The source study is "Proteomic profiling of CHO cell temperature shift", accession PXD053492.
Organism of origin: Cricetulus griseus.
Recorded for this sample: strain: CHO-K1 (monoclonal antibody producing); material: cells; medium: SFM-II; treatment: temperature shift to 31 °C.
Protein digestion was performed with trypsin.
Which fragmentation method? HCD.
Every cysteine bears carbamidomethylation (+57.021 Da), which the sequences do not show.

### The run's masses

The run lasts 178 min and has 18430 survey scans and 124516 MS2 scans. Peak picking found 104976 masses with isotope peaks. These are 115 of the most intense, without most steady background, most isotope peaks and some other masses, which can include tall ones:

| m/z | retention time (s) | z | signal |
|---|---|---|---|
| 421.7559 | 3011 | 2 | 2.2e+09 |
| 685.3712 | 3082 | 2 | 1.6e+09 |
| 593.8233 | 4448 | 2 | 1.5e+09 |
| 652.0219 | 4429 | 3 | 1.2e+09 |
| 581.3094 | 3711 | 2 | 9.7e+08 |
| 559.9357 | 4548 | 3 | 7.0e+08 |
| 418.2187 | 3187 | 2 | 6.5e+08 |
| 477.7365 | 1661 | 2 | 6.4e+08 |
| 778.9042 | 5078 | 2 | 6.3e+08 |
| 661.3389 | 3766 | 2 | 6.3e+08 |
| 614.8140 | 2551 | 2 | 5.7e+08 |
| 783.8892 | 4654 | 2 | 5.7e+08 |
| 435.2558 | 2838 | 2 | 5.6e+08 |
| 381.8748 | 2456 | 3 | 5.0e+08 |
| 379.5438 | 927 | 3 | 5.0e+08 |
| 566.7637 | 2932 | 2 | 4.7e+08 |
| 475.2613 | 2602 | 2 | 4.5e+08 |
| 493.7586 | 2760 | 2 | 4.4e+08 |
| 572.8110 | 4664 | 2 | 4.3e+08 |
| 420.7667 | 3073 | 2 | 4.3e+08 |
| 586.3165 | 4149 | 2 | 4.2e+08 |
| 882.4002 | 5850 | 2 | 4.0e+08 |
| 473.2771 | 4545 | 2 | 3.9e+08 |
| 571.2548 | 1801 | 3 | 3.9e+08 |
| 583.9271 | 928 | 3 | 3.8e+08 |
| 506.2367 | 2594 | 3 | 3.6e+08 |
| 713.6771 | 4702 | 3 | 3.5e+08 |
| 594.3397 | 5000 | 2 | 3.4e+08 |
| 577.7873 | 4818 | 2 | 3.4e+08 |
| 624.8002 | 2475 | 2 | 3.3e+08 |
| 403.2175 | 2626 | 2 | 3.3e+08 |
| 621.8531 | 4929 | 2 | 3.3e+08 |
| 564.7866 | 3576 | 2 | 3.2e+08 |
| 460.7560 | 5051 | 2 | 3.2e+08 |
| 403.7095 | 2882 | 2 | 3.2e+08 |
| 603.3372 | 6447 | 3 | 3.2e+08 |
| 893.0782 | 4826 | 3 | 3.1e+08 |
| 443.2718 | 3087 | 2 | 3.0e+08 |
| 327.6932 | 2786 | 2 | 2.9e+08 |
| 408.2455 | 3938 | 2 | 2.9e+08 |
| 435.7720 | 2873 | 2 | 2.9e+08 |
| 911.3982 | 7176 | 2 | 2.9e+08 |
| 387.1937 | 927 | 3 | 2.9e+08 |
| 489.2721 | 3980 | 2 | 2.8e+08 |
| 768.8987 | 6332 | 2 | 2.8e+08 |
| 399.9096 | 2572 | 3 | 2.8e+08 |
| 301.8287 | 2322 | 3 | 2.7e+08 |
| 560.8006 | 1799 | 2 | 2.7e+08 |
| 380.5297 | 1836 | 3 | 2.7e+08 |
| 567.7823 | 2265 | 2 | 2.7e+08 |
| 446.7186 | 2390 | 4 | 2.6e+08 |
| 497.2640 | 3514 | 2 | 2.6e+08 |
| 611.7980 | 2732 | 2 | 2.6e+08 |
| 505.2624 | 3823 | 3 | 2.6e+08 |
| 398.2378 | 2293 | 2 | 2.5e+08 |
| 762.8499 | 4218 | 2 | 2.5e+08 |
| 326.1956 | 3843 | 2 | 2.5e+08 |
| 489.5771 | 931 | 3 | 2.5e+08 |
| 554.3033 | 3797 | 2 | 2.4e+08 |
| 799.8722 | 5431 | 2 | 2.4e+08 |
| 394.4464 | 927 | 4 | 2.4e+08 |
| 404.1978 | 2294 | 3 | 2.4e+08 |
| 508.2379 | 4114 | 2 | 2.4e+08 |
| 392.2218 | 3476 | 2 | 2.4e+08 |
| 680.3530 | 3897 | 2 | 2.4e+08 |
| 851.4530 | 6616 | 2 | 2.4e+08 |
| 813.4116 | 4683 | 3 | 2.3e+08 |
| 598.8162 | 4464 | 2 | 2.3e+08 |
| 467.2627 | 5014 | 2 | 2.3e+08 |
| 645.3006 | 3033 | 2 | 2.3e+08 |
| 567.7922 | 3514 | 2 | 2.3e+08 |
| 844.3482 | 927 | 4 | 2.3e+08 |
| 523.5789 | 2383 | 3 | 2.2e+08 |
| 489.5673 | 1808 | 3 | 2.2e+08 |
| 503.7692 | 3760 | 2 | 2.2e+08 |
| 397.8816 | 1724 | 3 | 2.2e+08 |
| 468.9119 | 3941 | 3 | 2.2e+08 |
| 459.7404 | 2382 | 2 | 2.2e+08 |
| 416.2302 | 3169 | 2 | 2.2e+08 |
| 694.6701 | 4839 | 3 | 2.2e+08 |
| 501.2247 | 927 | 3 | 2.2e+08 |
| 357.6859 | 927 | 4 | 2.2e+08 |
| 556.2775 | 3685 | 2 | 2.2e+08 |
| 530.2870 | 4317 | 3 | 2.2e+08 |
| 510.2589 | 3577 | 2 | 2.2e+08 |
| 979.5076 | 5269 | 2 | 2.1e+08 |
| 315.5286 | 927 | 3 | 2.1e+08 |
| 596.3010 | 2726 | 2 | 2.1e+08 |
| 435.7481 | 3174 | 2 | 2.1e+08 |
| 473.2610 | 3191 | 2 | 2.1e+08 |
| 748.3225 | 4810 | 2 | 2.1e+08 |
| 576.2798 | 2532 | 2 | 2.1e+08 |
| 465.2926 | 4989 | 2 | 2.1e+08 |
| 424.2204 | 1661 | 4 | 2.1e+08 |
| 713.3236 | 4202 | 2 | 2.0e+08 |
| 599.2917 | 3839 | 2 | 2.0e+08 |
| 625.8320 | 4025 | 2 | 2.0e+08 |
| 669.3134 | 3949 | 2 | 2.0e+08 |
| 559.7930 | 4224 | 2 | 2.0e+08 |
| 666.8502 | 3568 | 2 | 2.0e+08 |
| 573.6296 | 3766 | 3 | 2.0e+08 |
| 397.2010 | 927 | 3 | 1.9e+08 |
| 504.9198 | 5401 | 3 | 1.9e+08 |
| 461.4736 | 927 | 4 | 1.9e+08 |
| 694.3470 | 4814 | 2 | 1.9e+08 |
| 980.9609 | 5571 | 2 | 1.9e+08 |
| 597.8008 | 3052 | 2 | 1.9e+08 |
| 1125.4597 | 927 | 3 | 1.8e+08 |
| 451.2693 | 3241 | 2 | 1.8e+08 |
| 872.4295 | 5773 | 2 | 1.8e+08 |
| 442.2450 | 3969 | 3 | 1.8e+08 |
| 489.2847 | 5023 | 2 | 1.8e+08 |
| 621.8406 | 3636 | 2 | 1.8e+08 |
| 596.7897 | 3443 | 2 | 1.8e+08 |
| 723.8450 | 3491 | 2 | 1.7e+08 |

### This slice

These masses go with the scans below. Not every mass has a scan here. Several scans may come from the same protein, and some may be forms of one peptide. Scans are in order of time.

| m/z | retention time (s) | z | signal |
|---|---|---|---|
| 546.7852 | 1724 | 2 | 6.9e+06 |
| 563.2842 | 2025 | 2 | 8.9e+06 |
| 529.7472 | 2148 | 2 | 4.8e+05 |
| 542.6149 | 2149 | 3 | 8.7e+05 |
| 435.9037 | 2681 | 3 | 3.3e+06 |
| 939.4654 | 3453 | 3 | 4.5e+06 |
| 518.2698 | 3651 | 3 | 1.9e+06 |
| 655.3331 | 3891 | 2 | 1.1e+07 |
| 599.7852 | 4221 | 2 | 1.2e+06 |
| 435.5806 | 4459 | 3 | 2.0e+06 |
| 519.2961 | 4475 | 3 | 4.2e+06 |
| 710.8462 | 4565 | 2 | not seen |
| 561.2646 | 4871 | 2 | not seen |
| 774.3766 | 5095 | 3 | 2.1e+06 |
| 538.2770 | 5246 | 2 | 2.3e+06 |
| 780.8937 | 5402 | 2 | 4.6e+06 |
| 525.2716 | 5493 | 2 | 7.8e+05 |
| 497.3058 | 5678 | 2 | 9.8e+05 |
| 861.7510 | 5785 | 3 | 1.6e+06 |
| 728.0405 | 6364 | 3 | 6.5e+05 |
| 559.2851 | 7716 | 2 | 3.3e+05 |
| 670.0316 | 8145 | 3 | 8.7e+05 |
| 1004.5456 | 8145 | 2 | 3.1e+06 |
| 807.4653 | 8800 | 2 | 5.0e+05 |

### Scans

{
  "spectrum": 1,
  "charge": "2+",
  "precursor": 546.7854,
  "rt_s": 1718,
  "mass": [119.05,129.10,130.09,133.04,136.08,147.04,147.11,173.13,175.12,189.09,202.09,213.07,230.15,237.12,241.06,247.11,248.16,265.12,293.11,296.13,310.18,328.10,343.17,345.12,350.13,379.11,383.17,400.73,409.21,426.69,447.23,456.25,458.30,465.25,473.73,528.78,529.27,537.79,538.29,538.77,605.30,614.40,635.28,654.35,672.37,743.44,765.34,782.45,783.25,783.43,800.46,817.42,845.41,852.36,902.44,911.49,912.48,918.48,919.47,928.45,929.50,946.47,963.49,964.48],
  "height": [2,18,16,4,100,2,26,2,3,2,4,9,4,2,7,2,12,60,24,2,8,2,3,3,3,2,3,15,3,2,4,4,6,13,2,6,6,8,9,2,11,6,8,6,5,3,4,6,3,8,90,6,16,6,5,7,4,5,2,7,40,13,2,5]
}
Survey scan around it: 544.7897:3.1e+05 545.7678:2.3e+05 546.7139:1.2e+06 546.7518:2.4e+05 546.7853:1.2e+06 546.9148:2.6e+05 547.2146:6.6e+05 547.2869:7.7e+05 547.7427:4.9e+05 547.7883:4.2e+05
Peak labels: -
Leading candidate: no reliable match

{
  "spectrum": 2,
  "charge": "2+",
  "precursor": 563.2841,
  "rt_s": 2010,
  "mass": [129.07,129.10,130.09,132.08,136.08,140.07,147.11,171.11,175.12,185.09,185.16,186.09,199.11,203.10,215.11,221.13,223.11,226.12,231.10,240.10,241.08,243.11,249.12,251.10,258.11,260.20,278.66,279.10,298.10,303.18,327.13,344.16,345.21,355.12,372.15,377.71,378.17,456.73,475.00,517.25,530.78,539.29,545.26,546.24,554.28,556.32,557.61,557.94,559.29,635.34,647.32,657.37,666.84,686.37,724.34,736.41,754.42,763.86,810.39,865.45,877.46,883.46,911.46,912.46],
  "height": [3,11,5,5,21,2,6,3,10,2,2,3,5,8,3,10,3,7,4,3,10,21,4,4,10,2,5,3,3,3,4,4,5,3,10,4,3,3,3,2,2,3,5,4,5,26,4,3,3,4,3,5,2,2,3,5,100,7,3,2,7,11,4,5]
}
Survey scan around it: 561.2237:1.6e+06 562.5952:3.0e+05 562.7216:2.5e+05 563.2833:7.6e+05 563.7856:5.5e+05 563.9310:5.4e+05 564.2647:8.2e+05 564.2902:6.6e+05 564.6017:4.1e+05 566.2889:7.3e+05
Peak labels: 175.12 = y1 +R, 556.32 = y5, 278.66 = y5^2+, 657.37 = y6 +T, 754.42 = y7 +P, 377.71 = y7^2+, 883.46 = y8 +E, 243.11 = b3 +GGQ, 372.15 = b4 +E, 539.29 = y5-NH3, 736.41 = y7-H2O, 865.45 = y8-H2O, 355.12 = b4-NH3, 215.11 = a3, 344.16 = a4, 554.28 = parent-H2O^2+, 171.11 = internal PT-CO, 186.09 = internal GQ, 199.11 = internal PT, 240.10 = internal QE-H2O, 258.11 = internal QE
Leading candidate: GGQEPTPGNIR
ID confidence: 0.99
From: Large proline-rich protein BAG6 (Bag6, A0A9J7J2H4)

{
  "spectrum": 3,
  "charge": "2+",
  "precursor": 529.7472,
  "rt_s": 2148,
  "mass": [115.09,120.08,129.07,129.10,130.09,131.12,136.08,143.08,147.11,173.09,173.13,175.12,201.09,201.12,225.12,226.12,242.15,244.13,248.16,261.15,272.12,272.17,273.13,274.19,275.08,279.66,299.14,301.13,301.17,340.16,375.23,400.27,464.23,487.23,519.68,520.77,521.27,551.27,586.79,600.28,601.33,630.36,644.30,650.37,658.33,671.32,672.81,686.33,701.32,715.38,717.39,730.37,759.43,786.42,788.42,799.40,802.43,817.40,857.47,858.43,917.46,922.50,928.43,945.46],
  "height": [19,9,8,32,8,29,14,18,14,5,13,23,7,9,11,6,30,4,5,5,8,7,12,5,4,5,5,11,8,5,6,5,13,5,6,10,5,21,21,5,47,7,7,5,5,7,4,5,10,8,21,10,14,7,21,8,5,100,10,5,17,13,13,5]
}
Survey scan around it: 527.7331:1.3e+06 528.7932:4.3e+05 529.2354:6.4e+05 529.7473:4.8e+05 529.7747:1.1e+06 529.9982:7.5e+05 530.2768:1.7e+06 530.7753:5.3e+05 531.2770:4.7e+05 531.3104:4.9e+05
Peak labels: 175.12 = y1 +R, 272.17 = y2 +P, 600.28 = y5 +CAP, 671.32 = y6 +A, 275.08 = b2 +CN
Leading candidate: CNLACAPPR
ID confidence: 0.90
From: Large proline-rich protein BAG6 (Bag6, A0A9J7J2H4)

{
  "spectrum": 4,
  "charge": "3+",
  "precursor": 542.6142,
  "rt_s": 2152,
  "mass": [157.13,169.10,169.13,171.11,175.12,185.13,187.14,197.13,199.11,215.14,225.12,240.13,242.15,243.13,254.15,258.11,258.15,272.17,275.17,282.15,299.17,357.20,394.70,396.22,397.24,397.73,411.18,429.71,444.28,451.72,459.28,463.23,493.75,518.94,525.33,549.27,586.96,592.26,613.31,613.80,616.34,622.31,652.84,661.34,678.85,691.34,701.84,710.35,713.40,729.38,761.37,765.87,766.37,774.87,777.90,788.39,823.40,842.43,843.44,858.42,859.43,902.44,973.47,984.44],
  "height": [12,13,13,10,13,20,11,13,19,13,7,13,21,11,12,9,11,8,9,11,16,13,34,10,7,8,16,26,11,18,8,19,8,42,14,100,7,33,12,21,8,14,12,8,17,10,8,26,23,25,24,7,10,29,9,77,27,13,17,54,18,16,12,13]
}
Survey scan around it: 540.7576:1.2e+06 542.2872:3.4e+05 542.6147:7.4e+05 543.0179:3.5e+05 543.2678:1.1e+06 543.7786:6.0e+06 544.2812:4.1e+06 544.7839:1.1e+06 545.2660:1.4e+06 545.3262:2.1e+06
Peak labels: 761.37 = y7, 858.42 = y8 +P, 429.71 = y8^2+, 622.31 = y11^2+ +QEK, 678.85 = y12^2+ +L, 729.38 = y13^2+ +T, 777.90 = y14^2+ +P, 518.94 = y14^3+, 169.10 = b2 +AP, 258.15 = y2-H2O, 613.31 = y11-H2O^2+, 613.80 = y11-NH3^2+, 242.15 = a3
Leading candidate: APTLQEKPPGTETEK
ID confidence: 0.90
From: Transmembrane protein 186 (Tmem186, G3GVN1)

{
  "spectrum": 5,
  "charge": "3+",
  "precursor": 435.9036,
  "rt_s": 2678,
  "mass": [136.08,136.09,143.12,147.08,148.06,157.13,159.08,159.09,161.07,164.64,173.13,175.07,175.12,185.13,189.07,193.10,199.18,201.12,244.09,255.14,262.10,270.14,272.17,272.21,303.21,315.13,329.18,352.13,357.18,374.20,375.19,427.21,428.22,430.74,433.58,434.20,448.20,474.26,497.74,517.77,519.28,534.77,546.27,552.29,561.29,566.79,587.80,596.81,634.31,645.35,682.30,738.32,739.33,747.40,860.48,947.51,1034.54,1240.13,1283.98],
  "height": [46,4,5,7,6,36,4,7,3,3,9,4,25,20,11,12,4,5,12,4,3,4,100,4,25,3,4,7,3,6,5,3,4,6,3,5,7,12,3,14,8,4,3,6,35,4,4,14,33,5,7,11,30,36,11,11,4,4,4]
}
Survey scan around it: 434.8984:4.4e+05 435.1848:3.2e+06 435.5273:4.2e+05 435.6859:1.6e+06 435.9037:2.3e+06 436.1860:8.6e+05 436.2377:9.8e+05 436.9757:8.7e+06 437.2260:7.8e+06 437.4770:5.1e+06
Peak labels: 175.12 = y1 +R, 303.21 = y2 +K, 519.28 = y4 +TD, 634.31 = y5 +D, 747.40 = y6 +L, 374.20 = y6^2+, 860.48 = y7 +L, 430.74 = y7^2+, 947.51 = y8 +S, 474.26 = y8^2+, 1034.54 = y9 +S, 517.77 = y9^2+, 561.29 = y10^2+ +S, 596.81 = y11^2+ +A, 185.13 = b2 +LA, 552.29 = y10-H2O^2+, 587.80 = y11-H2O^2+, 428.22 = b5-H2O, 157.13 = a2, 147.08 = internal SS-CO, 159.08 = internal AS, 173.13 = internal SL-CO, 175.07 = internal SS, 201.12 = internal SL, 244.09 = internal SSS-H2O, 262.10 = internal SSS
Leading candidate: LASSSLLDTDKR
ID confidence: 0.99
From: Apoptosis antagonizing transcription factor (Aatf, A0A8C2LHT3)

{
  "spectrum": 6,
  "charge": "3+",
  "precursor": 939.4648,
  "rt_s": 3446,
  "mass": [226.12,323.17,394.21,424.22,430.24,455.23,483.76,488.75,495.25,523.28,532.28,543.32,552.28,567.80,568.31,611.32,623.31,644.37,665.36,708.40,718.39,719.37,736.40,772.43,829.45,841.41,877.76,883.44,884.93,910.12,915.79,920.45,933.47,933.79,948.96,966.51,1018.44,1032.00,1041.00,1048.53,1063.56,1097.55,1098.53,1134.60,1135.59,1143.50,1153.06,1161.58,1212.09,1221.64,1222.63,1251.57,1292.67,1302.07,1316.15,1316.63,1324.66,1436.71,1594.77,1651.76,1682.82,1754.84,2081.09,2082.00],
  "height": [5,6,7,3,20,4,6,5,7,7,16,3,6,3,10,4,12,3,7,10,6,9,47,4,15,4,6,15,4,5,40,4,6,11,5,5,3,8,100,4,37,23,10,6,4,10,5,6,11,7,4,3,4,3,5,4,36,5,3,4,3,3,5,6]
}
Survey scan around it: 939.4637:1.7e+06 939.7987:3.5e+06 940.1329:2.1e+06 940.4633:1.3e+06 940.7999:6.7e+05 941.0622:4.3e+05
Peak labels: 430.24 = y4, 543.32 = y5 +L, 644.37 = y6 +T, 772.43 = y8 +GA, 829.45 = y9 +G, 966.51 = y10 +H, 483.76 = y10^2+, 1063.56 = y11 +P, 532.28 = y11^2+, 1134.60 = y12 +A, 567.80 = y12^2+, 1221.64 = y13 +S, 611.32 = y13^2+, 1292.67 = y14 +A, 1436.71 = y16 +GS, 1594.77 = y18 +GT, 841.41 = y19^2+ +S, 884.93 = y20^2+ +S, 920.45 = y21^2+ +A, 948.96 = y22^2+ +G, 1041.00 = y24^2+ +PS, 1097.55 = y25^2+ +L, 1161.58 = y26^2+ +Q, 1212.09 = y27^2+ +T, 1324.66 = y29^2+ +PQ, 883.44 = y29^3+, 915.79 = y30^3+ +P, 394.21 = b4, 495.25 = b5 +T, 623.31 = b6 +Q, 736.40 = b7 +L, 1048.53 = b11, 1135.59 = b12 +S, 1682.82 = b19, 523.28 = y11-H2O^2+, 1032.00 = y24-H2O^2+, 1153.06 = y26-NH3^2+, 1316.15 = y29-NH3^2+, 718.39 = b7-H2O, 719.37 = b7-NH3, 708.40 = a7, 933.47 = parent-H2O^3+, 933.79 = parent-NH3^3+, 226.12 = internal PQ, 323.17 = internal PPQ, 424.22 = internal PPQT, 455.23 = internal PQTQ, 552.28 = internal PPQTQ, 568.31 = internal PQTQL, 665.36 = internal PPQTQL
Leading candidate: APPQTQLPSGASSGTGSASAPHGGATLPGTR
ID confidence: 0.99
From: Large proline-rich protein BAG6 (Bag6, A0A9J7J2H4)

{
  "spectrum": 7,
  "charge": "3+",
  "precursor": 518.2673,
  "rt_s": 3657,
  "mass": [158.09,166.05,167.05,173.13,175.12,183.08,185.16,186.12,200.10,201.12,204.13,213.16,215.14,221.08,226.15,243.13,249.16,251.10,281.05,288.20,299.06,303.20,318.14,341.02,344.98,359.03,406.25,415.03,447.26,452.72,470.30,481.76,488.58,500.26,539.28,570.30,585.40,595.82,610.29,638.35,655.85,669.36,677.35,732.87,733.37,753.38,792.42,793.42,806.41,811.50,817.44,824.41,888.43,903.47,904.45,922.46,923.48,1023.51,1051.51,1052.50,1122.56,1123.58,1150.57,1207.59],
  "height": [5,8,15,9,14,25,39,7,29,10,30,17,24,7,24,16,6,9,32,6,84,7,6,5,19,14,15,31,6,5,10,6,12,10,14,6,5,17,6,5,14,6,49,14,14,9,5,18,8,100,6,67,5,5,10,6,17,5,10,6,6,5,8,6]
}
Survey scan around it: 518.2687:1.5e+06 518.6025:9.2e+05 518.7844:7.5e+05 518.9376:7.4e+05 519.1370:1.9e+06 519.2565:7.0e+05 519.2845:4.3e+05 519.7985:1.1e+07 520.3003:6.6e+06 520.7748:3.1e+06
Peak labels: 204.13 = y2 +GK, 303.20 = y3 +V, 610.29 = y5 +CF, 806.41 = y7 +PV, 481.76 = y8^2+ +R, 539.28 = y9^2+ +D, 595.82 = y10^2+ +I, 677.35 = y11^2+ +Y, 200.10 = b2 +AQ, 186.12 = y2-H2O, 732.87 = y12-NH3^2+, 183.08 = b2-NH3, 733.37 = y12-NH3^2+ isotope
Leading candidate: AQYIDRPVCFVGK
ID confidence: 0.99
From: Replication protein A 14 kDa subunit (Rpa3, G3HJH9)

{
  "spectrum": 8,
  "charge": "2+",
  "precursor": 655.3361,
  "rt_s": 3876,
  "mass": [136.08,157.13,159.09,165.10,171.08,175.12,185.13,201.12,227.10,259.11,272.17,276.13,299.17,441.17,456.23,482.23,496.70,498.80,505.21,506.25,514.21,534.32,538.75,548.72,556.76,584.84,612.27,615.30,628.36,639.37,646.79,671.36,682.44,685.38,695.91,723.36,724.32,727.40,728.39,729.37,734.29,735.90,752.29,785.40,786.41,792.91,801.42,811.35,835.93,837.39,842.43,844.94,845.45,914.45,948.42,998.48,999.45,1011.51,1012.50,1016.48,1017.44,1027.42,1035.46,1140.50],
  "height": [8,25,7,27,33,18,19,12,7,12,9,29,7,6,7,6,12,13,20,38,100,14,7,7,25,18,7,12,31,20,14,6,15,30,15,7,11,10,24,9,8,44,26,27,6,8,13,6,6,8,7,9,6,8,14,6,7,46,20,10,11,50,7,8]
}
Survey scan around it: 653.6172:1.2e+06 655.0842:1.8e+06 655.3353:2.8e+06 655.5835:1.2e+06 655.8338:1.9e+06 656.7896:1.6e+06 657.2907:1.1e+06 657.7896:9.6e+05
Peak labels: 175.12 = y1 +R, 671.36 = y5, 728.39 = y6 +G, 785.40 = y7 +G, 914.45 = y8 +E, 1011.51 = y9 +P, 506.25 = y9^2+, 185.13 = b2 +AL, 299.17 = b3 +N, 157.13 = a2, 159.09 = Imm-W
Leading candidate: ALNPEGGPNWVR
ID confidence: 0.99
From: Glucosylceramidase (Gba, G3HC47)

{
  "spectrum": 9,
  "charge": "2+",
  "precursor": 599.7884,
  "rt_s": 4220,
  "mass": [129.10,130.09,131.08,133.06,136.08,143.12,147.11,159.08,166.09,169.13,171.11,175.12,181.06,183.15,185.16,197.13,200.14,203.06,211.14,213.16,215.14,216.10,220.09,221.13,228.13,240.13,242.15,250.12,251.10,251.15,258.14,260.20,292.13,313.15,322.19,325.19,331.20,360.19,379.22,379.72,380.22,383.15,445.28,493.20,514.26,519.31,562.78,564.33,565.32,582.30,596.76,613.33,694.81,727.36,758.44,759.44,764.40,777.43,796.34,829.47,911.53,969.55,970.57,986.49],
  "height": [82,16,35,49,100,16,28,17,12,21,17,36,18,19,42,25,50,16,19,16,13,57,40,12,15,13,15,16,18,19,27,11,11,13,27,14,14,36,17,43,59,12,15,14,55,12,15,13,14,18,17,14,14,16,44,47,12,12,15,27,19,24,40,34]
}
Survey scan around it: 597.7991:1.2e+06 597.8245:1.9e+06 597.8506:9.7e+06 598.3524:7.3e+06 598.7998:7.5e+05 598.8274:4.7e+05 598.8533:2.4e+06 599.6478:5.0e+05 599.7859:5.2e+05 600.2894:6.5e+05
Peak labels: 133.06 = y1 +N, 220.09 = y2 +S, 383.15 = y3 +Y, 216.10 = b2 +SQ, 313.15 = b3 +P, 203.06 = y2-NH3, 493.20 = y4-H2O, 136.08 = Imm-Y
Leading candidate: SQPVYIQYSN
ID confidence: 0.98
From: Polypyrimidine tract-binding protein 3 (Ptbp3, A0A8C2N1C7)

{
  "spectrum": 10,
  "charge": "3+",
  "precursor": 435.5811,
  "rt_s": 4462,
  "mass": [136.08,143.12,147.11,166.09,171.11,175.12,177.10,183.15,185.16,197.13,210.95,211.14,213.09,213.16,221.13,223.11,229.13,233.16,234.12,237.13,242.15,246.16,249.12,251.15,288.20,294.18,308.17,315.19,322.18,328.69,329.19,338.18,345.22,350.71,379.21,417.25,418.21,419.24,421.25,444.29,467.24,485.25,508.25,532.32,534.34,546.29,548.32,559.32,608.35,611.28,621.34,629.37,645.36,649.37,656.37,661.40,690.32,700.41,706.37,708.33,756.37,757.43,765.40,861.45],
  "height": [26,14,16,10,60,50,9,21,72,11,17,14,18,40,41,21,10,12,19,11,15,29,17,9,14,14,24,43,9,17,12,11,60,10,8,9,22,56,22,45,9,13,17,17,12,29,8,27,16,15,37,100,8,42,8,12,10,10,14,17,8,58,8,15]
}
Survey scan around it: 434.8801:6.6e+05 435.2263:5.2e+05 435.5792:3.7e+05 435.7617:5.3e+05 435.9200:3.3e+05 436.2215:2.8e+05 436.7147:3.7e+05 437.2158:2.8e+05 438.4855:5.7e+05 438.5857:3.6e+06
Peak labels: 175.12 = y1 +R, 246.16 = y2 +A, 345.22 = y3 +V, 444.29 = y4 +V, 559.32 = y5 +D, 656.37 = y6 +P, 328.69 = y6^2+, 171.11 = b2 +GI, 308.17 = b3 +H, 421.25 = b4 +L, 534.34 = b5 +L, 649.37 = b6 +D, 861.45 = b8 +PD, 229.13 = y2-NH3, 143.12 = a2
Leading candidate: GIHLLDPDVVAR
ID confidence: 0.99
From: Sal-like protein 2 (H671_1g2258, A0A061IJY8)

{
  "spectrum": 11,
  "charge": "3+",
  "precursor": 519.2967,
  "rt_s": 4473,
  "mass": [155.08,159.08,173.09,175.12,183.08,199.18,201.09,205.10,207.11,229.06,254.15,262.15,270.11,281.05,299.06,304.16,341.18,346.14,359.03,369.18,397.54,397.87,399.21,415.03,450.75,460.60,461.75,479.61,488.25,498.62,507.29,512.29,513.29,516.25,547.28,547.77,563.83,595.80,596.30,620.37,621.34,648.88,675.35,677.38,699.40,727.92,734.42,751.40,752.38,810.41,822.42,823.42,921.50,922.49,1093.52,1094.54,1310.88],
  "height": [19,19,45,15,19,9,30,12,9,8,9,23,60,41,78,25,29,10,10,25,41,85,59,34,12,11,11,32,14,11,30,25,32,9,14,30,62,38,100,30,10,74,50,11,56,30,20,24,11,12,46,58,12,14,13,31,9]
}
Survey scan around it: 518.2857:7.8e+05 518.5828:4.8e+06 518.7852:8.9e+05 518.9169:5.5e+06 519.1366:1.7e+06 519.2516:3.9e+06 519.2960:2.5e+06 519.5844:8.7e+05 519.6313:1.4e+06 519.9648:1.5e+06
Peak labels: 175.12 = y1 +R, 304.16 = y2 +E, 450.75 = y7^2+, 507.29 = y8^2+ +L, 563.83 = y9^2+ +L, 620.37 = y10^2+ +L, 648.88 = y11^2+ +G, 699.40 = y12^2+ +T, 727.92 = y13^2+ +G, 159.08 = b2 +TG, 513.29 = parent-H2O^3+
Leading candidate: TGTGLLLTLRPEER
ID confidence: 0.99
From: Glucosylceramidase (Gba, G3HC47)

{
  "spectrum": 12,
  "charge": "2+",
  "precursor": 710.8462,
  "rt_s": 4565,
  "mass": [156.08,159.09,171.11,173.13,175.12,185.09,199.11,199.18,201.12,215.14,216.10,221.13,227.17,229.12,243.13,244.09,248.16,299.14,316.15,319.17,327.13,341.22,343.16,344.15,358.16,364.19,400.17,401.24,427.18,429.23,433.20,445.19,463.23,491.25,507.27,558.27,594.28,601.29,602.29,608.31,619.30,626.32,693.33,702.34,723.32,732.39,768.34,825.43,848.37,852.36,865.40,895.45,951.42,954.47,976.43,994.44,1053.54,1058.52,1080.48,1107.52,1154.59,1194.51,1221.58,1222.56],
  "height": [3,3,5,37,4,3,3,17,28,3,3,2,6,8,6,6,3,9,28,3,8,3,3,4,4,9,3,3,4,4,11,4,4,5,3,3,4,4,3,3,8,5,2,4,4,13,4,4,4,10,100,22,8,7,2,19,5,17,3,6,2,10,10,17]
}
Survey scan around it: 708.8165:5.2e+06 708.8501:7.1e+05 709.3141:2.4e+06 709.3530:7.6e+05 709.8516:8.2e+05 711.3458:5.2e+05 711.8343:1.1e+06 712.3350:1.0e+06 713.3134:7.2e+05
Peak labels: 463.23 = y5, 594.28 = y6 +M, 723.32 = y7 +E, 852.36 = y8 +E, 951.42 = y9 +V, 1080.48 = y10 +E, 1194.51 = y11 +N, 227.17 = b2 +LI, 341.22 = b3 +N, 201.12 = y2-NH3, 199.18 = a2, 702.34 = parent-NH3^2+
Leading candidate: LINEVEEMGGMAK
ID confidence: 0.90
From: Methylmalonyl-CoA mutase, mitochondrial (Mmut, A0A061ILK7)

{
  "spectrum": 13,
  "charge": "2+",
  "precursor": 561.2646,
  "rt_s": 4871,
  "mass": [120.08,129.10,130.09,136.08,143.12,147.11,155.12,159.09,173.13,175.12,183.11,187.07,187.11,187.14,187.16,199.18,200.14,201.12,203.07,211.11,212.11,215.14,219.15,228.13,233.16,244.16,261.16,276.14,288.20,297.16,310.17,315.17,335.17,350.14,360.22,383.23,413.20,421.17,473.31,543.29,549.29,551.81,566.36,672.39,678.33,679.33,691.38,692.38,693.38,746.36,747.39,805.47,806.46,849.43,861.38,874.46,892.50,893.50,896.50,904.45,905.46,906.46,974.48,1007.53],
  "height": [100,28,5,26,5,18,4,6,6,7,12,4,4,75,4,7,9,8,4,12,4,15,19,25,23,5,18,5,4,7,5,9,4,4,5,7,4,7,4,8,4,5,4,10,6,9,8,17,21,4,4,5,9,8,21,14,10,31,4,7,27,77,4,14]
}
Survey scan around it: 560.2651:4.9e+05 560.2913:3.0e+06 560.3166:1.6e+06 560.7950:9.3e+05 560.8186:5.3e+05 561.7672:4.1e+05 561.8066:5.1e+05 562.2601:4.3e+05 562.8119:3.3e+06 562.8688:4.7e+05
Peak labels: 147.11 = y1 +K, 310.17 = y2 +Y, 746.36 = y6, 861.38 = y7 +D, 974.48 = y8 +L, 261.16 = b2 +FL, 129.10 = y1-H2O, 130.09 = y1-NH3, 233.16 = a2, 350.14 = internal DAY, 421.17 = internal DAYA, 120.08 = Imm-F, 136.08 = Imm-Y
Leading candidate: FLDAYAMYK
ID confidence: 0.90
From: Glucosylceramidase (Gba, G3HC47)

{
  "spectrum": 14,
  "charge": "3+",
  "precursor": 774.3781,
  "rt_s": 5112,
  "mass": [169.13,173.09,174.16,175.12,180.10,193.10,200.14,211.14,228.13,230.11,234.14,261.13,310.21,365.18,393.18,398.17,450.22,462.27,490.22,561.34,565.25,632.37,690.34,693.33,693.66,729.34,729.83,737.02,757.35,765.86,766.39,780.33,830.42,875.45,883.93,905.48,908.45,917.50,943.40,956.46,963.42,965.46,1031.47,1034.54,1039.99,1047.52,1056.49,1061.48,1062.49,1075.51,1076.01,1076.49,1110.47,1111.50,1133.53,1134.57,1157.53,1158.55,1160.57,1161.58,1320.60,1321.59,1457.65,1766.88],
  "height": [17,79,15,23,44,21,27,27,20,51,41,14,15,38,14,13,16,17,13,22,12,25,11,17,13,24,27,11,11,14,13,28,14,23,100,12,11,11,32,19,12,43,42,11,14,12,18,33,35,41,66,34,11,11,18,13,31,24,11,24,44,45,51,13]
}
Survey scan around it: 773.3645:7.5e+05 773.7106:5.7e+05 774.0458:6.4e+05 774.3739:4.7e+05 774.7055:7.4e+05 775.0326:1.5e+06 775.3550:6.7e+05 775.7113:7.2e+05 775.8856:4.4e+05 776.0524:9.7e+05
Peak labels: 175.12 = y1 +R, 462.27 = y4 +SSI, 561.34 = y5 +V, 632.37 = y6 +A, 917.50 = y9 +GDL, 1161.58 = y11 +ED, 1061.48 = b9, 1160.57 = b10 +V, 365.18 = b6-NH3^2+, 780.33 = b14-NH3^2+, 1062.49 = b9 isotope
Leading candidate: VIDRFDEGEVEDGDLAVSSIR
ID confidence: 0.90
From: Apoptosis antagonizing transcription factor (Aatf, A0A8C2LHT3)

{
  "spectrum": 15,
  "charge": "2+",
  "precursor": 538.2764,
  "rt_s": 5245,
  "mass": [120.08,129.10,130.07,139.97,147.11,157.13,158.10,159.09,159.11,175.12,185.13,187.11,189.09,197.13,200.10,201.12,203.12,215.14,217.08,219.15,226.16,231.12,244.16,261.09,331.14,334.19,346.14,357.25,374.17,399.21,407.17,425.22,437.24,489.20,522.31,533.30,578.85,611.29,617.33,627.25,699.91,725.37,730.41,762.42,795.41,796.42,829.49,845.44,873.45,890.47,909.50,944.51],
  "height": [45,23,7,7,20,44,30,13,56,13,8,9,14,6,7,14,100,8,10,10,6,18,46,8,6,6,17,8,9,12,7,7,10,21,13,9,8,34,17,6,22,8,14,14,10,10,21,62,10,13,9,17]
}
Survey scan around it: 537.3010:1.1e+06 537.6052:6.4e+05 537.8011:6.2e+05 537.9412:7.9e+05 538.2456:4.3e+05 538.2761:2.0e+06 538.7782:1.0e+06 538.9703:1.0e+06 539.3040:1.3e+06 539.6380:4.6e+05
Peak labels: 147.11 = y1 +K, 244.16 = y2 +P, 617.33 = y5 +MEL, 730.41 = y6 +I, 845.44 = y7 +D, 944.51 = y8 +V, 231.12 = b2 +MV, 346.14 = b3 +D, 129.10 = y1-H2O, 226.16 = y2-H2O, 203.12 = a2, 489.20 = internal DIME
Leading candidate: MVDIMELPK
ID confidence: 0.99
From: Replication protein A 14 kDa subunit (Rpa3, G3HJH9)

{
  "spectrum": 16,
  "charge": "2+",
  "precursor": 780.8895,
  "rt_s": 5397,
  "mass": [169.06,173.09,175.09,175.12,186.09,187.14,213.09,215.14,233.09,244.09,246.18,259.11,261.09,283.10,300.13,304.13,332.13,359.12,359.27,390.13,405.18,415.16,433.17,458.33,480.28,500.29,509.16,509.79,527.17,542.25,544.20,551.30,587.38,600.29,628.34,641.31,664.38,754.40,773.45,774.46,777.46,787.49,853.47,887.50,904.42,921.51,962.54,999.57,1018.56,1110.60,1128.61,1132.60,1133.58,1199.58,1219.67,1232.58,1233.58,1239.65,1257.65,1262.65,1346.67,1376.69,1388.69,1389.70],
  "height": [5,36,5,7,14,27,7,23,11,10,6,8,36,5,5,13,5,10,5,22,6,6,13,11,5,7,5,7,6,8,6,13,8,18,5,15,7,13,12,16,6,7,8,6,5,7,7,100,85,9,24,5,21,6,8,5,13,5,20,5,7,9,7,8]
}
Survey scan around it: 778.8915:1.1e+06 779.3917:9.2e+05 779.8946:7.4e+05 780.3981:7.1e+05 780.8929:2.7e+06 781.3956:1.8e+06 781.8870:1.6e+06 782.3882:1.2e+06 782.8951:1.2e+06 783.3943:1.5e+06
Peak labels: 246.18 = y2 +VK, 359.27 = y3 +L, 458.33 = y4 +V, 587.38 = y5 +E, 787.49 = y7 +SL, 999.57 = y9 +PD, 500.29 = y9^2+, 1128.61 = y10 +E, 1257.65 = y11 +E, 1388.69 = y12 +M, 173.09 = b2 +TA, 304.13 = b3 +M, 433.17 = b4 +E, 1110.60 = y10-H2O, 1239.65 = y11-H2O, 415.16 = b4-H2O, 544.20 = b5-H2O, 405.18 = a4, 332.13 = internal AME, 390.13 = internal MEE, 542.25 = internal PDSLE, 641.31 = internal PDSLEV, 1389.70 = y12 isotope
Leading candidate: TAMEEPDSLEVLVK
ID confidence: 0.99
From: Large proline-rich protein BAG6 (Bag6, A0A9J7J2H4)

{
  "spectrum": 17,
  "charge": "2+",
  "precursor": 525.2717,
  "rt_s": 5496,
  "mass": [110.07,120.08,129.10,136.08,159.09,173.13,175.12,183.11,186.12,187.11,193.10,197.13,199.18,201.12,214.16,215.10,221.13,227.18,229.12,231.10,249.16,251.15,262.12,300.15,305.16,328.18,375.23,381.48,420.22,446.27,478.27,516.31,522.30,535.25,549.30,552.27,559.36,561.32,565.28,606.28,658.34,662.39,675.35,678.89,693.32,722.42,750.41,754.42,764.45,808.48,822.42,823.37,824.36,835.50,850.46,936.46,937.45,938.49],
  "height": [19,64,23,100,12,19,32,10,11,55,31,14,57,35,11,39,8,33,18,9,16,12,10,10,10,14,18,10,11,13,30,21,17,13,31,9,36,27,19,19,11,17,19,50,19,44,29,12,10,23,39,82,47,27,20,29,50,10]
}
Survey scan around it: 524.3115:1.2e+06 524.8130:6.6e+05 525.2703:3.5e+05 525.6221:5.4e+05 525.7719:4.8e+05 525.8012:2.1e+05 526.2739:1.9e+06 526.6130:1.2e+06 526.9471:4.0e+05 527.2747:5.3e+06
Peak labels: -
Leading candidate: no reliable match

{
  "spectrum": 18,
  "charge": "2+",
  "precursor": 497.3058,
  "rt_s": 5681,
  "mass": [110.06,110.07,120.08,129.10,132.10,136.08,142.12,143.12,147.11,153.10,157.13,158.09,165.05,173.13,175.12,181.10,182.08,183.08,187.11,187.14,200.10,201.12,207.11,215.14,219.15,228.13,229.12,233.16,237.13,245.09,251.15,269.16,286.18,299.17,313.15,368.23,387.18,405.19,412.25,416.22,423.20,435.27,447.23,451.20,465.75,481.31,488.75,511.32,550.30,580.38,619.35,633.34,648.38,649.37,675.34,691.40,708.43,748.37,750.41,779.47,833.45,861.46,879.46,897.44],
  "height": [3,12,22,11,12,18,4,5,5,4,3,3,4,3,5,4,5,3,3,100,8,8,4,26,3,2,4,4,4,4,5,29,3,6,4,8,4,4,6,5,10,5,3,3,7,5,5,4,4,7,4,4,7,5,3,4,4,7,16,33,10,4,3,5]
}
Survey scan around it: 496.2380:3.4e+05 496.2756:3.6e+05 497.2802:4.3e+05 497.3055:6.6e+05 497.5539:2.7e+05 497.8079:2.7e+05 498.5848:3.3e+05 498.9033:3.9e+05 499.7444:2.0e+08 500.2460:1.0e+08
Peak labels: 132.10 = y1 +L, 269.16 = y2 +H, 368.23 = y3 +V, 481.31 = y4 +L, 580.38 = y5 +V, 779.47 = y7 +AQ, 215.14 = b2 +TI, 286.18 = b3 +A, 251.15 = y2-H2O, 187.14 = a2, 200.10 = internal AQ, 228.13 = internal QV, 237.13 = internal VH, 299.17 = internal AQV, 412.25 = internal IAQV, 110.07 = Imm-H
Leading candidate: TIAQVLVHL
ID confidence: 0.99
From: Gamma-soluble NSF attachment protein (Napg, A0A8C2MQ89)

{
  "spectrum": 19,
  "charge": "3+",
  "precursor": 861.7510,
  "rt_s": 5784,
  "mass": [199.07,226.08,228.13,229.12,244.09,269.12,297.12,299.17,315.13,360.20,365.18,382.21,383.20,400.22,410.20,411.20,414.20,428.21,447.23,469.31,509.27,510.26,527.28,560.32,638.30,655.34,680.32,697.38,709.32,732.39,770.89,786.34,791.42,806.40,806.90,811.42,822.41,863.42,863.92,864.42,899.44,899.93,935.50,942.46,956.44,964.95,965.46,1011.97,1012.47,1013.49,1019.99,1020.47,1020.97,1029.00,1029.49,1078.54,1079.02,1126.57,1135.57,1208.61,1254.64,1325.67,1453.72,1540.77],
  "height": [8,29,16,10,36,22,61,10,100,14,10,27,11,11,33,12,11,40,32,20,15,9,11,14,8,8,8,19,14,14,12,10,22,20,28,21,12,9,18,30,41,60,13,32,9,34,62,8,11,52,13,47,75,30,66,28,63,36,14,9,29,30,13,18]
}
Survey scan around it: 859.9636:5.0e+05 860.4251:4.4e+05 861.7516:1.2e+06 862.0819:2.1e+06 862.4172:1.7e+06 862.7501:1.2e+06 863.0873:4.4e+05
Peak labels: 360.20 = y3 +GQR, 447.23 = y4 +S, 560.32 = y5 +L, 697.38 = y6 +H, 811.42 = y7 +N, 942.46 = y8 +M, 1013.49 = y9 +A, 1126.57 = y10 +L, 1254.64 = y11 +Q, 1325.67 = y12 +A, 1453.72 = y13 +Q, 1540.77 = y14 +S, 770.89 = y14^2+, 806.40 = y15^2+ +A, 863.92 = y16^2+ +D, 899.44 = y17^2+ +A, 964.95 = y18^2+ +M, 1029.00 = y19^2+ +Q, 1078.54 = y20^2+ +V, 244.09 = b2 +EN, 315.13 = b3 +A, 428.21 = b4 +L, 527.28 = b5 +V, 655.34 = b6 +Q, 1012.47 = b19^2+, 956.44 = y18-NH3^2+, 1019.99 = y19-H2O^2+, 1020.47 = y19-NH3^2+, 226.08 = b2-H2O, 297.12 = b3-H2O, 410.20 = b4-H2O, 509.27 = b5-H2O, 510.26 = b5-NH3, 400.22 = a4, 228.13 = internal VQ, 299.17 = internal NAL, 806.90 = y15^2+ isotope, 864.42 = y16^2+ isotope, 899.93 = y17^2+ isotope, 965.46 = y18^2+ isotope, 1020.97 = y19-NH3^2+ isotope
Leading candidate: ENALVQMADASQAQLAMNHLSGQR
ID confidence: 0.99
From: Polypyrimidine tract-binding protein 3 (Ptbp3, A0A8C2N1C7)

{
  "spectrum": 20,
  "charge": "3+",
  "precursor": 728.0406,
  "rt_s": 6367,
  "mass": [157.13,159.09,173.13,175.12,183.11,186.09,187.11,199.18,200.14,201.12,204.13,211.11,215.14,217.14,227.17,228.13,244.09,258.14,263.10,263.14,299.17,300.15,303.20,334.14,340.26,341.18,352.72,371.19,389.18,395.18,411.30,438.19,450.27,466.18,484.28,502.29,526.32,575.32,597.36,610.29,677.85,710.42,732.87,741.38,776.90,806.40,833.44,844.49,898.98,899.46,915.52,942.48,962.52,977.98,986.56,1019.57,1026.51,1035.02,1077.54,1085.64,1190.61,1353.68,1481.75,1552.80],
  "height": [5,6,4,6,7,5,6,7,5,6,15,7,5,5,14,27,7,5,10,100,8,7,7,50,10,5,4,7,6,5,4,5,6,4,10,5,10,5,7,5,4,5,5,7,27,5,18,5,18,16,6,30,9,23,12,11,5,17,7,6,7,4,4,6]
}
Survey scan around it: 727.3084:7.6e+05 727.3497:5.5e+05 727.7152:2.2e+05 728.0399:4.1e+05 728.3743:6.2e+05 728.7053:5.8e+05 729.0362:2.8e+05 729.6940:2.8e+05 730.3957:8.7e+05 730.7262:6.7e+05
Against scan 7, the neutral mass is about 629.32 Da heavier. Shared peaks include scan 7's y2, y3 and y5.
Peak labels: 204.13 = y2 +GK, 303.20 = y3 +V, 450.27 = y4 +F, 610.29 = y5 +C, 962.52 = y8 +RPV, 1077.54 = y9 +D, 1190.61 = y10 +I, 1353.68 = y11 +Y, 1481.75 = y12 +Q, 741.38 = y12^2+, 1552.80 = y13 +A, 776.90 = y13^2+, 833.44 = y14^2+ +L, 898.98 = y15^2+ +M, 942.48 = y16^2+ +S, 977.98 = y17^2+ +A, 1035.02 = y18^2+ +N, 228.13 = b2 +IN, 299.17 = b3 +A, 187.11 = y2-NH3, 732.87 = y12-NH3^2+, 1026.51 = y18-NH3^2+, 211.11 = b2-NH3, 200.14 = a2, 186.09 = internal NA
Leading candidate: INASMLAQYIDRPVCFVGK
ID confidence: 0.99
From: Replication protein A 14 kDa subunit (Rpa3, G3HJH9)

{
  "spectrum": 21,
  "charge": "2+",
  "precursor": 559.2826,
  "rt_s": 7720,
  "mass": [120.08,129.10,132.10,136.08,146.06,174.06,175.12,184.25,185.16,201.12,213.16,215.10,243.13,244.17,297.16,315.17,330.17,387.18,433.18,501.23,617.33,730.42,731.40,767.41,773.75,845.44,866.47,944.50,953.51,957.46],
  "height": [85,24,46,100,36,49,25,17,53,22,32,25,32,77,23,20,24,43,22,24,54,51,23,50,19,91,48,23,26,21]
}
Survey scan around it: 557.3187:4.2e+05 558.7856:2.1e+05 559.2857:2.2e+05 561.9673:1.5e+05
Compared with scan 15, the neutral mass is about 42.01 Da heavier. Recurring here: scan 15's y2, y5, y6, y7 and y8.
Peak labels: 244.17 = y2 +PK, 617.33 = y5 +MEL, 730.42 = y6 +I, 845.44 = y7 +D, 944.50 = y8 +V, 174.06 = b1 +[Acetyl]-M, 501.23 = b4 +VDI, 129.10 = y1-H2O, 146.06 = a1
Leading candidate: [Acetyl]-MVDIMELPK
ID confidence: 0.99
From: Replication protein A 14 kDa subunit (Rpa3, G3HJH9)

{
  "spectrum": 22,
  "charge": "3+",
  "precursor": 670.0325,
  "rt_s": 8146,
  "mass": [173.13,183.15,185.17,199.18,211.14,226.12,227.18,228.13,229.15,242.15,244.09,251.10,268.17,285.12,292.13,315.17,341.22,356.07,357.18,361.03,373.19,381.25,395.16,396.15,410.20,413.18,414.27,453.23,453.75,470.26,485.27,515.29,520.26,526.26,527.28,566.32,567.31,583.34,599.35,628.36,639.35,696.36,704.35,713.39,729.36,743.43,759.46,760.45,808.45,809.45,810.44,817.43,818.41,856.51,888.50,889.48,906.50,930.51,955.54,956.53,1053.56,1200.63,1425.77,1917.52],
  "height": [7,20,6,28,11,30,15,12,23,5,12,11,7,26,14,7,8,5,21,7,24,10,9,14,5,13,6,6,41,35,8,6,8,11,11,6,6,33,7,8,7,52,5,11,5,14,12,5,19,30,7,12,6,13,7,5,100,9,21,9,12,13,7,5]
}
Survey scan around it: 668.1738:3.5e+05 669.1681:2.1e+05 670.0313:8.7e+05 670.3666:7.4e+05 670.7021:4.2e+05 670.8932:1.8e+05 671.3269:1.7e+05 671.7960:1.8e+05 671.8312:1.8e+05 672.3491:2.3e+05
Peak labels: 285.12 = y2 +HE, 413.18 = y3 +Q, 526.26 = y4 +I, 639.35 = y5 +L, 696.36 = y6 +G, 809.45 = y7 +L, 906.50 = y8 +P, 453.75 = y8^2+, 1053.56 = y9 +F, 1200.63 = y10 +F, 1425.77 = y12 +PQ, 713.39 = y12^2+, 227.18 = b2 +II, 341.22 = b3 +N, 470.26 = b4 +E, 583.34 = b5 +L, 808.45 = b7 +PQ, 955.54 = b8 +F, 395.16 = y3-H2O, 396.15 = y3-NH3, 888.50 = y8-H2O, 889.48 = y8-NH3, 453.23 = b4-NH3, 566.32 = b5-NH3, 199.18 = a2, 183.15 = internal LP-CO, 211.14 = internal LP, 226.12 = internal PQ, 228.13 = internal IN, 242.15 = internal IQ, 244.09 = internal NE, 268.17 = internal PLG, 357.18 = internal INE, 373.19 = internal PQF, 381.25 = internal PLGL, 520.26 = internal PQFF
Leading candidate: IINELPQFFPLGLIQHE
ID confidence: 0.99
From: Replication protein A 14 kDa subunit (Rpa3, G3HJH9)

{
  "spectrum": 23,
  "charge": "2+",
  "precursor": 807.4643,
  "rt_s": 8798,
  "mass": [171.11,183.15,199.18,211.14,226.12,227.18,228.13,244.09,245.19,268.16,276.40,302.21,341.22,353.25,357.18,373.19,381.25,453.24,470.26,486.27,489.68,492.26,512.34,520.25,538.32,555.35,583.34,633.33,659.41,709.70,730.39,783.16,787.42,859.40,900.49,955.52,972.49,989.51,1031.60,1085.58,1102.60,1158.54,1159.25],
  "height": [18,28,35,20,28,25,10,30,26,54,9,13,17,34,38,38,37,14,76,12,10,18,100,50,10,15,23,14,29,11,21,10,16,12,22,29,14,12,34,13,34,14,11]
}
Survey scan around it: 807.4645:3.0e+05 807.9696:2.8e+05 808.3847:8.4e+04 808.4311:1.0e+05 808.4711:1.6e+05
Against scan 22, this peptide measures about 394.16 Da lighter. The peaks in common include scan 22's b2, b3, b4, b5 and b8. Shifted by that mass: scan 22's y5 to 245.19 (y2 here), y6 to 302.21 (y3 here), y8 to 512.34 (y5 here), y12 to 1031.60 (y9 here).
Peak labels: 245.19 = y2 +LI, 302.21 = y3 +G, 512.34 = y5 +PL, 659.41 = y6 +F, 1031.60 = y9 +PQF, 227.18 = b2 +II, 341.22 = b3 +N, 470.26 = b4 +E, 583.34 = b5 +L, 955.52 = b8 +PQF, 1102.60 = b9 +F, 453.24 = b4-NH3, 199.18 = a2, 555.35 = a5, 171.11 = internal LG, 183.15 = internal LP-CO, 211.14 = internal LP, 226.12 = internal PQ, 244.09 = internal NE, 268.16 = internal PLG, 357.18 = internal INE, 373.19 = internal PQF, 381.25 = internal PLGL, 520.25 = internal PQFF, 730.39 = internal PQFFPL
Leading candidate: IINELPQFFPLGLI
ID confidence: 0.99
From: Replication protein A 14 kDa subunit (Rpa3, G3HJH9)

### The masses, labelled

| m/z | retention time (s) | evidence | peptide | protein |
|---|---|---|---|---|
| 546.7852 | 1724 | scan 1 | unknown | - |
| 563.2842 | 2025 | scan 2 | GGQEPTPGNIR | Bag6 |
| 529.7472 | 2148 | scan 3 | CNLACAPPR | Bag6 |
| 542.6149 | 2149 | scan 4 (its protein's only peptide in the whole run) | APTLQEKPPGTETEK | Tmem186 (rests on one peptide) |
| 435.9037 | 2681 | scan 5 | LASSSLLDTDKR | Aatf |
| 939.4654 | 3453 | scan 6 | APPQTQLPSGASSGTGSASAPHGGATLPGTR | Bag6 |
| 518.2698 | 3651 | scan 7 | AQYIDRPVCFVGK | Rpa3 |
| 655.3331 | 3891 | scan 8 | ALNPEGGPNWVR | Gba |
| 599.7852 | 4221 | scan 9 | SQPVYIQYSN | Ptbp3 |
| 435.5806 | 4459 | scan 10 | GIHLLDPDVVAR | Sal-like protein 2 (A0A061IJY8) |
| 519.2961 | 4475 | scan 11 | TGTGLLLTLRPEER | Gba |
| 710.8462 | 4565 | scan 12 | LINEVEEMGGMAK | Mmut |
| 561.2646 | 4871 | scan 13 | FLDAYAMYK | Gba |
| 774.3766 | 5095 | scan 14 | VIDRFDEGEVEDGDLAVSSIR | Aatf |
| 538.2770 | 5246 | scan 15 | MVDIMELPK | Rpa3 |
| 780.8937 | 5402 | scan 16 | TAMEEPDSLEVLVK | Bag6 |
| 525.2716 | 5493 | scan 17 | unknown | - |
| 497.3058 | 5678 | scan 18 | TIAQVLVHL | Napg |
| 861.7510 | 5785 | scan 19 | ENALVQMADASQAQLAMNHLSGQR | Ptbp3 |
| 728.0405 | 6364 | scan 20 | INASMLAQYIDRPVCFVGK | Rpa3 |
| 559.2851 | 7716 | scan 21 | [Acetyl]-MVDIMELPK | Rpa3 |
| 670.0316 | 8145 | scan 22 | IINELPQFFPLGLIQHE | Rpa3 |
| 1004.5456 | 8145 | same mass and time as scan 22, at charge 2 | IINELPQFFPLGLIQHE | Rpa3 |
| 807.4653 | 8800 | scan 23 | IINELPQFFPLGLI | Rpa3 |

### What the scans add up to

- Scans 2, 3, 6 and 16: 4 peptides of Large proline-rich protein BAG6 (Bag6, A0A9J7J2H4). These scans cover residues 9-22, 88-118, 339-347 and 858-868 of its 1195 residues.
- Scans 5 and 14: 2 peptides of Apoptosis antagonizing transcription factor (Aatf, A0A8C2LHT3). These scans cover residues 36-56 and 58-69 of its 567 residues.
- Scans 7, 15, 20, 21, 22 and 23: 5 peptides of Replication protein A 14 kDa subunit (Rpa3, G3HJH9). These scans cover residues 1-9, 12-30 and 105-121 of its 121 residues.
- Scans 8, 11 and 13: 3 peptides of Glucosylceramidase (Gba, G3HC47). These scans cover residues 80-93, 235-243 and 402-413 of its 515 residues.
- Scans 9 and 19: 2 peptides of Polypyrimidine tract-binding protein 3 (Ptbp3, A0A8C2N1C7). These scans cover residues 125-134 and 398-421 of its 554 residues.